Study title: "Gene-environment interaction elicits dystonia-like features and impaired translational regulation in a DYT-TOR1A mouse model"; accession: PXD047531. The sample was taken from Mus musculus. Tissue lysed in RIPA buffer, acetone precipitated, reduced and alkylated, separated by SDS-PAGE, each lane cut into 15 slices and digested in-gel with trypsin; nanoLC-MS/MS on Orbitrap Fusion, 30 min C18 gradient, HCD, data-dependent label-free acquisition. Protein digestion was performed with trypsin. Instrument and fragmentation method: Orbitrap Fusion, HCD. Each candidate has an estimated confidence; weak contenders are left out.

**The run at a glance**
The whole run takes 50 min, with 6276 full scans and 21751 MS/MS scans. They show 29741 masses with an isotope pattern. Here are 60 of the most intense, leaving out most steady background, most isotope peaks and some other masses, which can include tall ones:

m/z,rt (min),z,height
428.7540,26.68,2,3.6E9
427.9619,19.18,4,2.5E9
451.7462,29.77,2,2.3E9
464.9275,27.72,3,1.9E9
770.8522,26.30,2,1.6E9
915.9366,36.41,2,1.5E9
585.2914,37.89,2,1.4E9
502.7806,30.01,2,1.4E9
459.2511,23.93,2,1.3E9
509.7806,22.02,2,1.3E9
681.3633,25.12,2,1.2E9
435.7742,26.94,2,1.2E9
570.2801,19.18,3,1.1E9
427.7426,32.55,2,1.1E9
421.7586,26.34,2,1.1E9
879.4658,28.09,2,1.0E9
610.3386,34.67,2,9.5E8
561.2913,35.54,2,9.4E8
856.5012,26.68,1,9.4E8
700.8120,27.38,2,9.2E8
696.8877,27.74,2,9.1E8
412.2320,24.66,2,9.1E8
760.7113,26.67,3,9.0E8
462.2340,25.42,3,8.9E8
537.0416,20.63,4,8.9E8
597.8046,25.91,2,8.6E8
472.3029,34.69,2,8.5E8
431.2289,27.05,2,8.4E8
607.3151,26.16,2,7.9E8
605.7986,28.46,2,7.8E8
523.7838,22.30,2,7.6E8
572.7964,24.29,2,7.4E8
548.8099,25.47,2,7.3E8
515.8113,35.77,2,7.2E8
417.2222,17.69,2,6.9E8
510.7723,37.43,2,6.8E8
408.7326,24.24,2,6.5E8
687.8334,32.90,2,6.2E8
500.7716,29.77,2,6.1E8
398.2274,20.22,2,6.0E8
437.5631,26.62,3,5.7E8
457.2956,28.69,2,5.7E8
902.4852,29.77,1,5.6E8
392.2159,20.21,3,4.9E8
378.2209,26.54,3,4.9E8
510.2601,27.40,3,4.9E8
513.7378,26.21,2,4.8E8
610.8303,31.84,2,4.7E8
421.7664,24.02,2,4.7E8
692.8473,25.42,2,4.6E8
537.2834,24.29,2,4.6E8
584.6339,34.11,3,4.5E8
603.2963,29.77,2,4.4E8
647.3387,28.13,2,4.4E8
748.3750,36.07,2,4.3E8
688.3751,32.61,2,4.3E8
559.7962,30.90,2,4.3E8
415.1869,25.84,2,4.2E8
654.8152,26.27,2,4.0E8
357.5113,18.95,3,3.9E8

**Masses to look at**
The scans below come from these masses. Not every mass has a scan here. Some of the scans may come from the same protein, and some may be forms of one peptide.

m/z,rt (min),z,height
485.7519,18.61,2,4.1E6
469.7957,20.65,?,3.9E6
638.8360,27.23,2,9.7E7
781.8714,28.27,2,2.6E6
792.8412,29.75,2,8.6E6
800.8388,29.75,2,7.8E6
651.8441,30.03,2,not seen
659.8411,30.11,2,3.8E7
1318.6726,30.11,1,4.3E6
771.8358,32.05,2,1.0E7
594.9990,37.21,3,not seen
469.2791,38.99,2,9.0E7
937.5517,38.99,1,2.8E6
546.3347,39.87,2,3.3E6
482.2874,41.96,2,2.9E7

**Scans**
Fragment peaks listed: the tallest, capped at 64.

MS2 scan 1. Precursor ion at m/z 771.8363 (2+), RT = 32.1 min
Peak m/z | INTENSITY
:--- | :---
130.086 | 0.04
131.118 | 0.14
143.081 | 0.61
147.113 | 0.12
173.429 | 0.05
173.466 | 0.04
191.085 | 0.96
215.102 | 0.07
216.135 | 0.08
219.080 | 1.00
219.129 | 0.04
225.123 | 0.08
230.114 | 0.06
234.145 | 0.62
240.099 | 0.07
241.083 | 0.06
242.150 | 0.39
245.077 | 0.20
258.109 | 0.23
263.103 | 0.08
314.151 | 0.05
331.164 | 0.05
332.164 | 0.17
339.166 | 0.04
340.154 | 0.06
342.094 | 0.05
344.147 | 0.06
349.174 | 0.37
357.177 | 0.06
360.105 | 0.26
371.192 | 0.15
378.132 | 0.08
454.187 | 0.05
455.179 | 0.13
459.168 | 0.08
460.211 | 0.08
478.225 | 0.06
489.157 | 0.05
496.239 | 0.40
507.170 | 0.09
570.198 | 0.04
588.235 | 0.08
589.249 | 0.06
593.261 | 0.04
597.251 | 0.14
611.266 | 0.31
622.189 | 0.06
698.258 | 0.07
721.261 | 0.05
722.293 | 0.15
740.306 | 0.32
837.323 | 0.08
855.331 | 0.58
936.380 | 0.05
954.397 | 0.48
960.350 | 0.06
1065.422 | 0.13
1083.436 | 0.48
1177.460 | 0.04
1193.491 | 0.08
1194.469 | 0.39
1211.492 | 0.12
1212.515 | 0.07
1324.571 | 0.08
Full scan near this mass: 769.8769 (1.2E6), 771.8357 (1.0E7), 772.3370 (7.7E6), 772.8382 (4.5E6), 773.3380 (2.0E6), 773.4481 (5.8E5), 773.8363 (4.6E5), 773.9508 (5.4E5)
Ion assignments:
147.11 y1+ +K
234.15 y2+ +S
349.17 y3+ +D
496.24 y4+ +F
611.27 y5+ +D
740.31 y6+ +E
855.33 y7+ +D
954.40 y8+ +V
1083.44 y9+ +E
1211.49 y10+ +Q
1324.57 y11+ +I
219.08 b2+ +SM
332.16 b3+ +I
130.09 y1-NH3+
216.14 y2-H2O+
331.16 y3-H2O+
478.23 y4-H2O+
593.26 y5-H2O+
722.29 y6-H2O+
837.32 y7-H2O+
936.38 y8-H2O+
1065.42 y9-H2O+
1193.49 y10-H2O+
1194.47 y10-NH3+
597.25 y10-H2O++
314.15 b3-H2O+
1177.46 b10-NH3+
191.09 a2+
215.10 internal-VD
230.11 internal-QE-CO
240.10 internal-QE-H2O
242.15 internal-IQ
245.08 internal-DE
258.11 internal-QE
263.10 internal-DF
339.17 internal-QEV-H2O
342.09 internal-DED-H2O
357.18 internal-QEV
360.11 internal-DED
371.19 internal-IQE
459.17 internal-VDED
507.17 internal-DEDF
Best candidate: SMIQEVDEDFDSK (confidence 99%)

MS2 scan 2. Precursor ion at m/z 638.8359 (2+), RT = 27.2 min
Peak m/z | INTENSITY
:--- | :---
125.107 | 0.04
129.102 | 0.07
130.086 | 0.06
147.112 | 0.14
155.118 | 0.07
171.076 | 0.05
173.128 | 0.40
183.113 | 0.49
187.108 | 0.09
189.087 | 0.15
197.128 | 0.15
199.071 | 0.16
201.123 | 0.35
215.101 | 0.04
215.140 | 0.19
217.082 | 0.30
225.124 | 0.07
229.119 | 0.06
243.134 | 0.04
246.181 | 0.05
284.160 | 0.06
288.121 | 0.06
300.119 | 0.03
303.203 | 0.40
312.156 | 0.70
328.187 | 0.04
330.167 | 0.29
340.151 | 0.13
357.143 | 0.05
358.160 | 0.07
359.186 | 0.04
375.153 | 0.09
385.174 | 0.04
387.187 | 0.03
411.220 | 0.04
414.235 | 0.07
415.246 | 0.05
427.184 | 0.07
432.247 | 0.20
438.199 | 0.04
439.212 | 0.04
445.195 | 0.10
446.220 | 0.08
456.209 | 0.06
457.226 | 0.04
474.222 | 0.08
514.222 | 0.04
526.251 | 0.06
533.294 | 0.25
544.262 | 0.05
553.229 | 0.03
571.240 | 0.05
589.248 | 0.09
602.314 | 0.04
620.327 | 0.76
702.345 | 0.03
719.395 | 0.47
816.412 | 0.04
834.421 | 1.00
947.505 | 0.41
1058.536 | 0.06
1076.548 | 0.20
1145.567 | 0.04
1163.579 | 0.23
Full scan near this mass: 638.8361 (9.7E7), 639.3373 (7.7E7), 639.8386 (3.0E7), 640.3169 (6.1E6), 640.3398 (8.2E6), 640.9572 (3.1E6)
Ion assignments:
147.11 y1+ +K
246.18 y2+ +V
303.20 y3+ +G
432.25 y4+ +E
533.29 y5+ +T
620.33 y6+ +S
719.40 y7+ +V
834.42 y8+ +D
947.51 y9+ +I
1076.55 y10+ +E
1163.58 y11+ +S
201.12 b2+ +LS
330.17 b3+ +E
129.10 y1-H2O+
130.09 y1-NH3+
414.24 y4-H2O+
602.31 y6-H2O+
816.41 y8-H2O+
1058.54 y10-H2O+
1145.57 y11-H2O+
183.11 b2-H2O+
312.16 b3-H2O+
173.13 a2+
171.08 internal-ST-H2O
187.11 internal-VS
189.09 internal-ST
199.07 internal-SE-H2O
215.10 internal-DV
215.14 internal-EI-CO
217.08 internal-SE
225.12 internal-EI-H2O
229.12 internal-ID
243.13 internal-EI
288.12 internal-TEG
328.19 internal-IDV
340.15 internal-EID-H2O
358.16 internal-EID
375.15 internal-STEG
387.19 internal-TEGV
445.20 internal-SEID
Best candidate: LSEIDVSTEGVK (confidence 99%)

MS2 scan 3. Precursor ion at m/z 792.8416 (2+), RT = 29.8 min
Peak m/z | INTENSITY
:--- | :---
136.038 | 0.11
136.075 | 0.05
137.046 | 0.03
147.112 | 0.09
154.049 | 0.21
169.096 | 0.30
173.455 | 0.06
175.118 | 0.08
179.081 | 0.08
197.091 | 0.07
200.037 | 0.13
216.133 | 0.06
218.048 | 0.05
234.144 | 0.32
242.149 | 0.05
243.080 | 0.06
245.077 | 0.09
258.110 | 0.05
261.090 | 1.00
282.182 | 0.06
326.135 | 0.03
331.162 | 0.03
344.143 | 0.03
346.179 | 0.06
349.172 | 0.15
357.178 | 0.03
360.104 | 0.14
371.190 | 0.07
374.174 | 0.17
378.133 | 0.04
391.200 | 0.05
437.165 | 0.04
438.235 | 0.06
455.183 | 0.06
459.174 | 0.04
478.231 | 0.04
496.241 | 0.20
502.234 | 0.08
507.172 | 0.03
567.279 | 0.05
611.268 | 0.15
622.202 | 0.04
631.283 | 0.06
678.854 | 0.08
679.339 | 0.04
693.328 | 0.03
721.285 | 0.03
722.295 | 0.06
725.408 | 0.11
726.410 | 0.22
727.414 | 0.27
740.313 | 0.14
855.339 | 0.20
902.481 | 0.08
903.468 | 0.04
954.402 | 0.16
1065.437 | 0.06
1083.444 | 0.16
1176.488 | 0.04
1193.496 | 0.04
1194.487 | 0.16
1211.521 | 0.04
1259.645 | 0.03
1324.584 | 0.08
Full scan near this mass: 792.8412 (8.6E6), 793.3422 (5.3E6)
Against scan 1, the neutral mass is about 42.01 Da heavier. The peaks in common include scan 1's y3+, y4+, y5+, y6+, y7+, y8+, y9+ and y11+. Shifted by that mass: that scan's b2+ to 261.09, b3+ to 374.17.
Ion assignments:
147.11 y1+ +K
234.14 y2+ +S
349.17 y3+ +D
496.24 y4+ +F
611.27 y5+ +D
740.31 y6+ +E
855.34 y7+ +D
954.40 y8+ +V
1083.44 y9+ +E
1211.52 y10+ +Q
1324.58 y11+ +I
261.09 b2+ +[+26.0157]-SM[+15.9949]
374.17 b3+ +I
502.23 b4+ +Q
631.28 b5+ +E
216.13 y2-H2O+
331.16 y3-H2O+
478.23 y4-H2O+
722.30 y6-H2O+
1065.44 y9-H2O+
1193.50 y10-H2O+
1194.49 y10-NH3+
197.09 b2-CH4SO+
243.08 b2-H2O+
438.24 b4-CH4SO+
567.28 b5-CH4SO+
346.18 a3+
242.15 internal-IQ
245.08 internal-DE
258.11 internal-QE
326.14 internal-EVD-H2O
344.14 internal-EVD
357.18 internal-QEV
360.10 internal-DED
371.19 internal-IQE
378.13 internal-DFD
459.17 internal-VDED
507.17 internal-DEDF
Best candidate: [+26.0157]-SM[+15.9949]IQEVDEDFDSK (confidence 90%)

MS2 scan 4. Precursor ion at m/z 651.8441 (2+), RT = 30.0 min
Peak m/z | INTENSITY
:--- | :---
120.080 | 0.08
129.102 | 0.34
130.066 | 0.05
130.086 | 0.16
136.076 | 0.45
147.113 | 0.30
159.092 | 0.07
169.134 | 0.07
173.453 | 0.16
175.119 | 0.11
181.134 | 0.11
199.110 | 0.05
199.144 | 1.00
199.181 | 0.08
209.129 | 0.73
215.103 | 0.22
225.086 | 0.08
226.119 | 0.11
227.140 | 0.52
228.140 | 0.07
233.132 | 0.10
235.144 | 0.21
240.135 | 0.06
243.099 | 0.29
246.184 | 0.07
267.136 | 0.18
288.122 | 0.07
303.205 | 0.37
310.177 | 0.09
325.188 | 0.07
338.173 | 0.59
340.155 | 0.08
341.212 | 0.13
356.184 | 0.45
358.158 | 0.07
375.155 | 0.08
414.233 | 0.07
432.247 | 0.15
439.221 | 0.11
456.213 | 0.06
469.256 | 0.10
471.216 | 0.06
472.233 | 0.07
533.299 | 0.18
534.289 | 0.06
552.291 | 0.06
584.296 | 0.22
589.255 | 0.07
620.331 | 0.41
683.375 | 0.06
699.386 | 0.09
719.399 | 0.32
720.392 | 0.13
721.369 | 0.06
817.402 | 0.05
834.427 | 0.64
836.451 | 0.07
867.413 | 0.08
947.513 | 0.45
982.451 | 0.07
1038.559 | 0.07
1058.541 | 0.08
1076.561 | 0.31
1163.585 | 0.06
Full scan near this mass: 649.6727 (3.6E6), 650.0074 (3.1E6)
Relative to scan 2, this peptide measures about 26.02 Da heavier. Shared peaks include scan 2's y4+, y5+, y6+, y7+, y8+, y9+, y10+ and y11+. Moved by the same mass: scan 2's b2+ to 227.14, b3+ to 356.18.
Ion assignments:
147.11 y1+ +K
246.18 y2+ +V
303.21 y3+ +G
432.25 y4+ +E
533.30 y5+ +T
620.33 y6+ +S
719.40 y7+ +V
834.43 y8+ +D
947.51 y9+ +I
1076.56 y10+ +E
1163.59 y11+ +S
227.14 b2+ +[+26.0157]-LS
356.18 b3+ +E
584.30 b5+ +ID
683.38 b6+ +V
129.10 y1-H2O+
130.09 y1-NH3+
414.23 y4-H2O+
817.40 y8-NH3+
1058.54 y10-H2O+
209.13 b2-H2O+
338.17 b3-H2O+
199.14 a2+
215.10 internal-DV
288.12 internal-TEG
375.16 internal-STEG
Best candidate: [+26.0157]-LSEIDVSTEGVK (confidence 90%)

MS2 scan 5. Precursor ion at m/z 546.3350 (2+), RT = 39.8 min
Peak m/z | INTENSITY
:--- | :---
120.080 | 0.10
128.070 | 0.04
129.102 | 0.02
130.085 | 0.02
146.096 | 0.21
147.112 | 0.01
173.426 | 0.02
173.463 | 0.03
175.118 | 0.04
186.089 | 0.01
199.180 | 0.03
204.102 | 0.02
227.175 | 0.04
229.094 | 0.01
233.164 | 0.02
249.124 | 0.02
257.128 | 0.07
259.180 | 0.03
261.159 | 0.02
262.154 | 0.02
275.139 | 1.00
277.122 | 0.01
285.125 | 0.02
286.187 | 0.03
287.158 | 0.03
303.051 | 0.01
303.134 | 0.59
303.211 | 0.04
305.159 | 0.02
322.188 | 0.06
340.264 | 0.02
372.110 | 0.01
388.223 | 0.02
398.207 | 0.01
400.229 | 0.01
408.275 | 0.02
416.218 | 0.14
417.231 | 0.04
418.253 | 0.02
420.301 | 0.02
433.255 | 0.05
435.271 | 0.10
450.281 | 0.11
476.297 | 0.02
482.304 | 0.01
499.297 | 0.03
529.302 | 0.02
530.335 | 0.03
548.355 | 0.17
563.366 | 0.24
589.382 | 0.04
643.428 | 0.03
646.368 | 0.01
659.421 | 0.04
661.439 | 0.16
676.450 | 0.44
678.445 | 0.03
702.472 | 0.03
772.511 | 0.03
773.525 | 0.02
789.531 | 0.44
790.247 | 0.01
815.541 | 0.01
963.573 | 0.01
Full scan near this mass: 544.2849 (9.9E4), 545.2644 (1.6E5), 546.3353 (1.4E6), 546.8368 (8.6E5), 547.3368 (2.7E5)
Ion assignments:
147.11 y1+ +K
303.21 y2+ +R
450.28 y3+ +F
563.37 y4+ +I
676.45 y5+ +L
789.53 y6+ +L
303.13 b2+ +[+26.0157]-EF
416.22 b3+ +L
529.30 b4+ +L
129.10 y1-H2O+
130.09 y1-NH3+
286.19 y2-NH3+
433.26 y3-NH3+
659.42 y5-NH3+
772.51 y6-NH3+
285.13 b2-H2O+
398.21 b3-H2O+
128.07 a1+
275.14 a2+
388.22 a3+
199.18 internal-LL-CO
227.18 internal-LL
233.16 internal-FL-CO
261.16 internal-FL
120.08 immonium F
Best candidate: [+26.0157]-EFLLIFRK (confidence 85%)

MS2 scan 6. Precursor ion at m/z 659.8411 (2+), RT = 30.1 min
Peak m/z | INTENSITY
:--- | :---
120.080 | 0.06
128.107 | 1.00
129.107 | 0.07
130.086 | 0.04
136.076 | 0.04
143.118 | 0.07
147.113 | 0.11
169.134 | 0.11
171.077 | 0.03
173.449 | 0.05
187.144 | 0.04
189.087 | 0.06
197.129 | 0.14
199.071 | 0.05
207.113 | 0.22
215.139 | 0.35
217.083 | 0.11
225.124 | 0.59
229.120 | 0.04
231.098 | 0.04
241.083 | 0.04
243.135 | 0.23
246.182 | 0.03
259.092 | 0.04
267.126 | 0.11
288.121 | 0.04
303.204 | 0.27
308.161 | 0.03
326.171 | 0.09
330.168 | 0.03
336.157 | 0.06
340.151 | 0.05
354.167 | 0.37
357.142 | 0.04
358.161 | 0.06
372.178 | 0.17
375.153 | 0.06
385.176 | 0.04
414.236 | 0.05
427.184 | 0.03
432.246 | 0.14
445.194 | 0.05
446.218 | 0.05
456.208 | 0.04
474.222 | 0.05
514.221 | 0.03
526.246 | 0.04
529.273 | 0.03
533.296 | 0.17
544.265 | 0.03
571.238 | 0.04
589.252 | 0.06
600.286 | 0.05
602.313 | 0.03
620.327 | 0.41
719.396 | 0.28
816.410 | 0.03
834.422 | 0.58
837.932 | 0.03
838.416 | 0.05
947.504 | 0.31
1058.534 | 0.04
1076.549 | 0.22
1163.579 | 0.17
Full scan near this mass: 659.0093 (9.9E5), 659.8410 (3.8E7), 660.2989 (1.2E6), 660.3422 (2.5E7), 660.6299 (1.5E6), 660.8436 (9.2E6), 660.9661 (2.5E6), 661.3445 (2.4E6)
Relative to scan 2, the neutral mass is about 42.01 Da heavier. Recurring here: scan 2's y4+, y5+, y6+, y7+, y8+, y9+, y10+ and y11+. Shifted by that mass: that scan's b2+ to 243.14, b3+ to 372.18.
Ion assignments:
147.11 y1+ +K
246.18 y2+ +V
303.20 y3+ +G
432.25 y4+ +E
533.30 y5+ +T
620.33 y6+ +S
719.40 y7+ +V
834.42 y8+ +D
947.50 y9+ +I
1076.55 y10+ +E
1163.58 y11+ +S
243.14 b2+ +[+42.0106]-LS
372.18 b3+ +E
600.29 b5+ +ID
130.09 y1-NH3+
414.24 y4-H2O+
602.31 y6-H2O+
816.41 y8-H2O+
1058.53 y10-H2O+
225.12 b2-H2O+
354.17 b3-H2O+
128.11 a1+
215.14 a2+
171.08 internal-ST-H2O
189.09 internal-ST
199.07 internal-SE-H2O
217.08 internal-SE
229.12 internal-ID
231.10 internal-TE
288.12 internal-TEG
330.17 internal-SEI
340.15 internal-EID-H2O
358.16 internal-EID
375.15 internal-STEG
445.19 internal-SEID
Best candidate: [+42.0106]-LSEIDVSTEGVK (confidence 85%)

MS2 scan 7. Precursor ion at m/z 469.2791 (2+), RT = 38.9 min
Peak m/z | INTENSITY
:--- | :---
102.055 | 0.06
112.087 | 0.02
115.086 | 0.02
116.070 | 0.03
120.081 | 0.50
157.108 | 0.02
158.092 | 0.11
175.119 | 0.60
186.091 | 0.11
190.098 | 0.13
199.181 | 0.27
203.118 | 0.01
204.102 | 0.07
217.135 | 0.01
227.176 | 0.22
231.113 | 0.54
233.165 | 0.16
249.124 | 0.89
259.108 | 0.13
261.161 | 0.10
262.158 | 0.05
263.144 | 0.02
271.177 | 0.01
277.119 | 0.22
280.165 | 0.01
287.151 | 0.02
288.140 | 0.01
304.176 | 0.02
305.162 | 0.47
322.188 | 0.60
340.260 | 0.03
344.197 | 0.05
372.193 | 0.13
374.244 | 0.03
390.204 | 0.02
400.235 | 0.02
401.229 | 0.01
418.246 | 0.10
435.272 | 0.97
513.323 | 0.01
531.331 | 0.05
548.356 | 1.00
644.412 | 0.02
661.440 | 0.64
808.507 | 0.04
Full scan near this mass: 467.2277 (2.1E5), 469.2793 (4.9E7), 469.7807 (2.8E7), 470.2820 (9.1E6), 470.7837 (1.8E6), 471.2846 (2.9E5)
Ion assignments:
175.12 y1+ +R
322.19 y2+ +F
435.27 y3+ +I
548.36 y4+ +L
661.44 y5+ +L
808.51 y6+ +F
277.12 b2+ +EF
390.20 b3+ +L
157.11 y1-H2O+
158.09 y1-NH3+
304.18 y2-H2O+
305.16 y2-NH3+
418.25 y3-NH3+
531.33 y4-NH3+
644.41 y5-NH3+
259.11 b2-H2O+
372.19 b3-H2O+
102.06 a1+
249.12 a2+
199.18 internal-LL-CO
227.18 internal-LL
233.17 internal-FL-CO
261.16 internal-FL
340.26 internal-LLI
374.24 internal-FLL
112.09 immonium R-NH3
120.08 immonium F
Best candidate: EFLLIFR (confidence 99%)

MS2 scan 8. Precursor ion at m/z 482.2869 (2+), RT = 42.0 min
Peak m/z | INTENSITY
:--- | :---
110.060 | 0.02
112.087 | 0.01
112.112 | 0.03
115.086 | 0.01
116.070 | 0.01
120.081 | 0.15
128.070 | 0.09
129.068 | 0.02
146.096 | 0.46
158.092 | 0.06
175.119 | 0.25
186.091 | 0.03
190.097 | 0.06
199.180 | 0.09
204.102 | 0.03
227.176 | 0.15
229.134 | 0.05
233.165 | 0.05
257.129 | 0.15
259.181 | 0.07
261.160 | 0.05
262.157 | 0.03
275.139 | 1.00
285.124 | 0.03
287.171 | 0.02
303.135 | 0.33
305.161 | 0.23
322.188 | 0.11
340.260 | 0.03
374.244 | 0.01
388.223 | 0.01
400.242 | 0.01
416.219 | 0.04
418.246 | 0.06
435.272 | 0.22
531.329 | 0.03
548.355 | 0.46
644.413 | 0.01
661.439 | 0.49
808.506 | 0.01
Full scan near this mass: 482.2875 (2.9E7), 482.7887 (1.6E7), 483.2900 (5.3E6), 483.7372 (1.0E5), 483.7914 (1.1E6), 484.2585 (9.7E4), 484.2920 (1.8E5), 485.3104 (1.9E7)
Against scan 7, this peptide measures about 26.02 Da heavier. The peaks in common include that scan's y1+, y2+, y3+, y4+, y5+ and y6+. Moved by the same mass: that scan's b2+ to 303.14, b3+ to 416.22.
Ion assignments:
175.12 y1+ +R
322.19 y2+ +F
435.27 y3+ +I
548.36 y4+ +L
661.44 y5+ +L
808.51 y6+ +F
303.14 b2+ +[+26.0157]-EF
416.22 b3+ +L
158.09 y1-NH3+
305.16 y2-NH3+
418.25 y3-NH3+
531.33 y4-NH3+
644.41 y5-NH3+
285.12 b2-H2O+
128.07 a1+
275.14 a2+
388.22 a3+
199.18 internal-LL-CO
227.18 internal-LL
233.17 internal-FL-CO
261.16 internal-FL
340.26 internal-LLI
374.24 internal-FLL
112.09 immonium R-NH3
120.08 immonium F
Best candidate: [+26.0157]-EFLLIFR (confidence 90%)

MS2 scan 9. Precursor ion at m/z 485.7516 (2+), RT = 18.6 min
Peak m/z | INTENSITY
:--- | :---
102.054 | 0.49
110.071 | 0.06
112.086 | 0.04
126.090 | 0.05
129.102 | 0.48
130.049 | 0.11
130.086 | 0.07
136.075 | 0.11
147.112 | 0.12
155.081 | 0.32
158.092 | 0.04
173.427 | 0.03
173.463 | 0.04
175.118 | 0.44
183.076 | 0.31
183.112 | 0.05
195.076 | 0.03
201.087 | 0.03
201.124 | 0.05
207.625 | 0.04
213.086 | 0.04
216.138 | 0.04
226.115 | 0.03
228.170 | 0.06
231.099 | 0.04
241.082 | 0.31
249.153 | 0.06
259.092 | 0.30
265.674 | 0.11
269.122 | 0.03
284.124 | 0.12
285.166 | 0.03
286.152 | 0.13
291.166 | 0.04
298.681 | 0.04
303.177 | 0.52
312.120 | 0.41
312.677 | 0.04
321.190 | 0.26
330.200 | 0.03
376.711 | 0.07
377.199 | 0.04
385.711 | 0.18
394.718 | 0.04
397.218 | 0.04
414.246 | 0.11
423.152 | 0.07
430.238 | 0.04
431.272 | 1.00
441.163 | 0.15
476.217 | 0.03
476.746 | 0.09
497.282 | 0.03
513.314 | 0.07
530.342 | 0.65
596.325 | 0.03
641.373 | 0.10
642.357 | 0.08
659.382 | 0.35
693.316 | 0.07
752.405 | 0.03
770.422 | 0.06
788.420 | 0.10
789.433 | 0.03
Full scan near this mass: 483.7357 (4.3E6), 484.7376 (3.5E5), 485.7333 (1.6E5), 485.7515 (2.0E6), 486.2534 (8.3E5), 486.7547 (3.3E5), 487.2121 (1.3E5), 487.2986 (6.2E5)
Ion assignments:
175.12 y1+ +R
303.18 y2+ +Q
431.27 y3+ +K
530.34 y4+ +V
265.67 y4++
659.38 y5+ +E
330.20 y5++
788.42 y6+ +E
394.72 y6++
430.24 y7++ +A
183.08 b2+ +[-17.0265]-QA
312.12 b3+ +E
441.16 b4+ +E
158.09 y1-NH3+
285.17 y2-H2O+
286.15 y2-NH3+
414.25 y3-NH3+
513.31 y4-NH3+
641.37 y5-H2O+
642.36 y5-NH3+
321.19 y5-H2O++
770.42 y6-H2O+
385.71 y6-H2O++
423.15 b4-H2O+
155.08 a2+
284.12 a3+
476.75 parent-H2O++
201.09 internal-AE
228.17 internal-VK
231.10 internal-EE-CO
241.08 internal-EE-H2O
259.09 internal-EE
102.05 immonium E
112.09 immonium R-NH3
Best candidate: [-17.0265]-QAEEVKQR (confidence 99%)

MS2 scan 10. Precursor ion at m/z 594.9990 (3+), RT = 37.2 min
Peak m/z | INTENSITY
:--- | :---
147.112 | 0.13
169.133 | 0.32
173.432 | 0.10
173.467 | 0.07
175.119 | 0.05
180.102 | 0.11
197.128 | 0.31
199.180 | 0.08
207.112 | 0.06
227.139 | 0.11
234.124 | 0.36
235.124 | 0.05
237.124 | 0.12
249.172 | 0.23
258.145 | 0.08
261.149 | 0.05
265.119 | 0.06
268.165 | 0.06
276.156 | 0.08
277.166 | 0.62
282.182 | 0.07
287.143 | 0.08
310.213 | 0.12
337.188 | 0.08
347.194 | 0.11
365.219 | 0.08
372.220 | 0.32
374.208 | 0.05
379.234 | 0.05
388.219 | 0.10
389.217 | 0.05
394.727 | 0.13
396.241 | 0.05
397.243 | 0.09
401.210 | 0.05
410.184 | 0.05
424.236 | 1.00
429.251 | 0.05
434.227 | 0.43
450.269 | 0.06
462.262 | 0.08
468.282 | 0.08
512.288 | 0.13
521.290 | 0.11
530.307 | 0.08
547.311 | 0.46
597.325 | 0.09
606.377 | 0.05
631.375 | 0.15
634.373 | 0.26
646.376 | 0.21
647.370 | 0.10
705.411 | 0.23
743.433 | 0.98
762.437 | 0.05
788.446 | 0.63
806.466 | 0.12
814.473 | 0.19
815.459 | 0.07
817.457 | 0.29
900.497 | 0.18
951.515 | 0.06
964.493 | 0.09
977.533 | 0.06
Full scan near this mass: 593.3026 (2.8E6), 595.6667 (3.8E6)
Ion assignments:
147.11 y1+ +K
276.16 y2+ +E
347.19 y3+ +A
434.23 y4+ +S
547.31 y5+ +I
646.38 y6+ +V
743.43 y7+ +P
372.22 y7++
814.47 y8+ +A
977.53 y9+ +Y
277.17 b2+ +[+26.0157]-IH
424.24 b3+ +F
521.29 b4+ +P
261.15 b4++
634.37 b5+ +L
705.41 b6+ +A
806.47 b7+ +T
258.15 y2-H2O+
788.45 b7-H2O+
394.73 b7-H2O++
951.52 b8-H2O+
249.17 a2+
396.24 a3+
606.38 a5+
169.13 internal-PV-CO
197.13 internal-PV
237.12 internal-TY-CO
265.12 internal-TY
268.17 internal-APV
282.18 internal-PLA
310.21 internal-PVI
397.24 internal-PVIS
429.25 internal-FPLA
468.28 internal-PVISA
597.33 internal-PVISAE
Best candidate: [+26.0157]-IHFPLATYAPVISAEK (confidence 85%)

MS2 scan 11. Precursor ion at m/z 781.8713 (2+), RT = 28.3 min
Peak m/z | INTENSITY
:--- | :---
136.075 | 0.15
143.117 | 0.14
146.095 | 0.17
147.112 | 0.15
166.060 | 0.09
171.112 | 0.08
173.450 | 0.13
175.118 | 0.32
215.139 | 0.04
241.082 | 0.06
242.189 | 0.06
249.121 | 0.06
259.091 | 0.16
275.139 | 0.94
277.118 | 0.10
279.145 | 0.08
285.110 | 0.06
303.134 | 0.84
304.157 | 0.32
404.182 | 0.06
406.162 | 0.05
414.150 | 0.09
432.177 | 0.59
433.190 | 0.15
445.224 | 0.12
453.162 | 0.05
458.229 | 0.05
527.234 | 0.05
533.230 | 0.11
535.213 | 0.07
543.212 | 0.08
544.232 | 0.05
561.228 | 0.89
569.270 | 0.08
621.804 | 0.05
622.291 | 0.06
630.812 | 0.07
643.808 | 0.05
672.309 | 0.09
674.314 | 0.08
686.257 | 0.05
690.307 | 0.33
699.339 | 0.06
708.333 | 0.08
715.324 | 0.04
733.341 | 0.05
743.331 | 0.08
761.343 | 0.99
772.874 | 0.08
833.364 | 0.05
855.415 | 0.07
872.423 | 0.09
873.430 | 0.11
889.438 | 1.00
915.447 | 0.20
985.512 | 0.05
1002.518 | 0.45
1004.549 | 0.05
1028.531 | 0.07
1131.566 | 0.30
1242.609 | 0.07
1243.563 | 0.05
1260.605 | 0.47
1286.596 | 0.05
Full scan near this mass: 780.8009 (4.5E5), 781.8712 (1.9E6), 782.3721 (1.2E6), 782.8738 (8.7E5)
Ion assignments:
175.12 y1+ +R
304.16 y2+ +E
690.31 y5+ +EQE
761.34 y6+ +A
889.44 y7+ +K
445.22 y7++
1002.52 y8+ +I
1131.57 y9+ +E
1260.61 y10+ +E
630.81 y10++
303.13 b2+ +[+26.0157]-FE
432.18 b3+ +E
561.23 b4+ +E
674.31 b5+ +I
873.43 b7+ +KA
544.23 y4-NH3+
743.33 y6-H2O+
872.42 y7-NH3+
985.51 y8-NH3+
1242.61 y10-H2O+
1243.56 y10-NH3+
621.80 y10-H2O++
622.29 y10-NH3++
543.21 b4-H2O+
855.42 b7-H2O+
146.10 a1+
275.14 a2+
404.18 a3+
772.87 parent-H2O++
241.08 internal-EE-H2O
242.19 internal-IK
259.09 internal-EE
Best candidate: [+26.0157]-FEEEIKAEQEER (confidence 75%)

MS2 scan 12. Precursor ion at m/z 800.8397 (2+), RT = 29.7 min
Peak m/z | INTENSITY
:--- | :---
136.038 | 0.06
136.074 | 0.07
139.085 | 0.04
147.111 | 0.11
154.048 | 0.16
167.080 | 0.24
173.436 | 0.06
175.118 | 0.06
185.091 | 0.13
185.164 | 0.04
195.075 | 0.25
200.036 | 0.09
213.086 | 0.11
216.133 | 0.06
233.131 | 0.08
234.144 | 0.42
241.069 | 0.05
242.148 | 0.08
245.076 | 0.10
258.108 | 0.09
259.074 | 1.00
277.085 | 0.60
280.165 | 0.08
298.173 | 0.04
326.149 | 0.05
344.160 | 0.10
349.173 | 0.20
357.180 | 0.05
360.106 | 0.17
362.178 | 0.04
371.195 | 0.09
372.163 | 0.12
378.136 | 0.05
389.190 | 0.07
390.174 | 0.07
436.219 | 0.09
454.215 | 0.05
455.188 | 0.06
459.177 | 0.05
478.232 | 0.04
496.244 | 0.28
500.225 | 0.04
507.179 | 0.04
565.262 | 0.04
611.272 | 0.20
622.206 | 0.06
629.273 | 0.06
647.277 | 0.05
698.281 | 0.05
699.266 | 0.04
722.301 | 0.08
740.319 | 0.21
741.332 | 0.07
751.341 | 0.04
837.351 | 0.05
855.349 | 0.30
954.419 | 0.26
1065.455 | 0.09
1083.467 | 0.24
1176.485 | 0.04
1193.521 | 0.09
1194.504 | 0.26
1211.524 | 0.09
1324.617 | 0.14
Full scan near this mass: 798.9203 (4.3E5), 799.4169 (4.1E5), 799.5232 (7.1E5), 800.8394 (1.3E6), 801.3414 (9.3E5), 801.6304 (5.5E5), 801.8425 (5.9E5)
Relative to scan 3, this peptide measures about 16.00 Da heavier. Recurring here: scan 3's y3+, y4+, y5+, y6+, y7+, y8+, y9+ and y10+. Moved by the same mass: that scan's b2+ to 277.09, b3+ to 390.17, b5+ to 647.28.
Ion assignments:
147.11 y1+ +K
234.14 y2+ +S
349.17 y3+ +D
496.24 y4+ +F
611.27 y5+ +D
740.32 y6+ +E
855.35 y7+ +D
954.42 y8+ +V
1083.47 y9+ +E
1211.52 y10+ +Q
1324.62 y11+ +I
277.09 b2+ +[+42.0106]-SM[+15.9949]
390.17 b3+ +I
647.28 b5+ +QE
216.13 y2-H2O+
478.23 y4-H2O+
722.30 y6-H2O+
1065.46 y9-H2O+
1193.52 y10-H2O+
1194.50 y10-NH3+
259.07 b2-H2O+
372.16 b3-H2O+
500.23 b4-H2O+
629.27 b5-H2O+
362.18 a3+
357.18 internal-QEV
360.11 internal-DED
371.20 internal-IQE
378.14 internal-DFD
389.19 internal-M[+15.9949]IQ
459.18 internal-VDED
507.18 internal-DEDF
Best candidate: [+42.0106]-SM[+15.9949]IQEVDEDFDSK (confidence 85%)

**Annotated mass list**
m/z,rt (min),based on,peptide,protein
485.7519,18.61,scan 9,[-17.0265]-QAEEVKQR,Efhd2
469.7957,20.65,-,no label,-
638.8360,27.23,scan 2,LSEIDVSTEGVK,Efhd2
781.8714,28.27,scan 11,[+26.0157]-FEEEIKAEQEER (uncertain),"Efhd2, if the peptide is right"
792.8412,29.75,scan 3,[+26.0157]-SM[+15.9949]IQEVDEDFDSK,Efhd2
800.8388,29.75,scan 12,[+42.0106]-SM[+15.9949]IQEVDEDFDSK,Efhd2
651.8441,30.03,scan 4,[+26.0157]-LSEIDVSTEGVK,Efhd2
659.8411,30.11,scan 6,[+42.0106]-LSEIDVSTEGVK,Efhd2
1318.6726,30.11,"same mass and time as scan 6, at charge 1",[+42.0106]-LSEIDVSTEGVK,Efhd2
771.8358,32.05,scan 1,SMIQEVDEDFDSK,Efhd2
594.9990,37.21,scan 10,[+26.0157]-IHFPLATYAPVISAEK,Tuba1a (or a close relative)
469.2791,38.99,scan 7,EFLLIFR,Efhd2
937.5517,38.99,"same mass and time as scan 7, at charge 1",EFLLIFR,Efhd2
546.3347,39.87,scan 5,[+26.0157]-EFLLIFRK,Efhd2
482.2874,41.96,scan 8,[+26.0157]-EFLLIFR,Efhd2

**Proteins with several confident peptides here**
- Scans 1, 2, 3, 4, 5, 6, 7, 8, 9 and 12: 5 peptides of EF-hand domain-containing protein D2 (Efhd2, Q9D8Y0). These scans cover residues 135-147, 152-159, 177-188 and 221-228 of its 240 residues. Scan 11 may belong here too.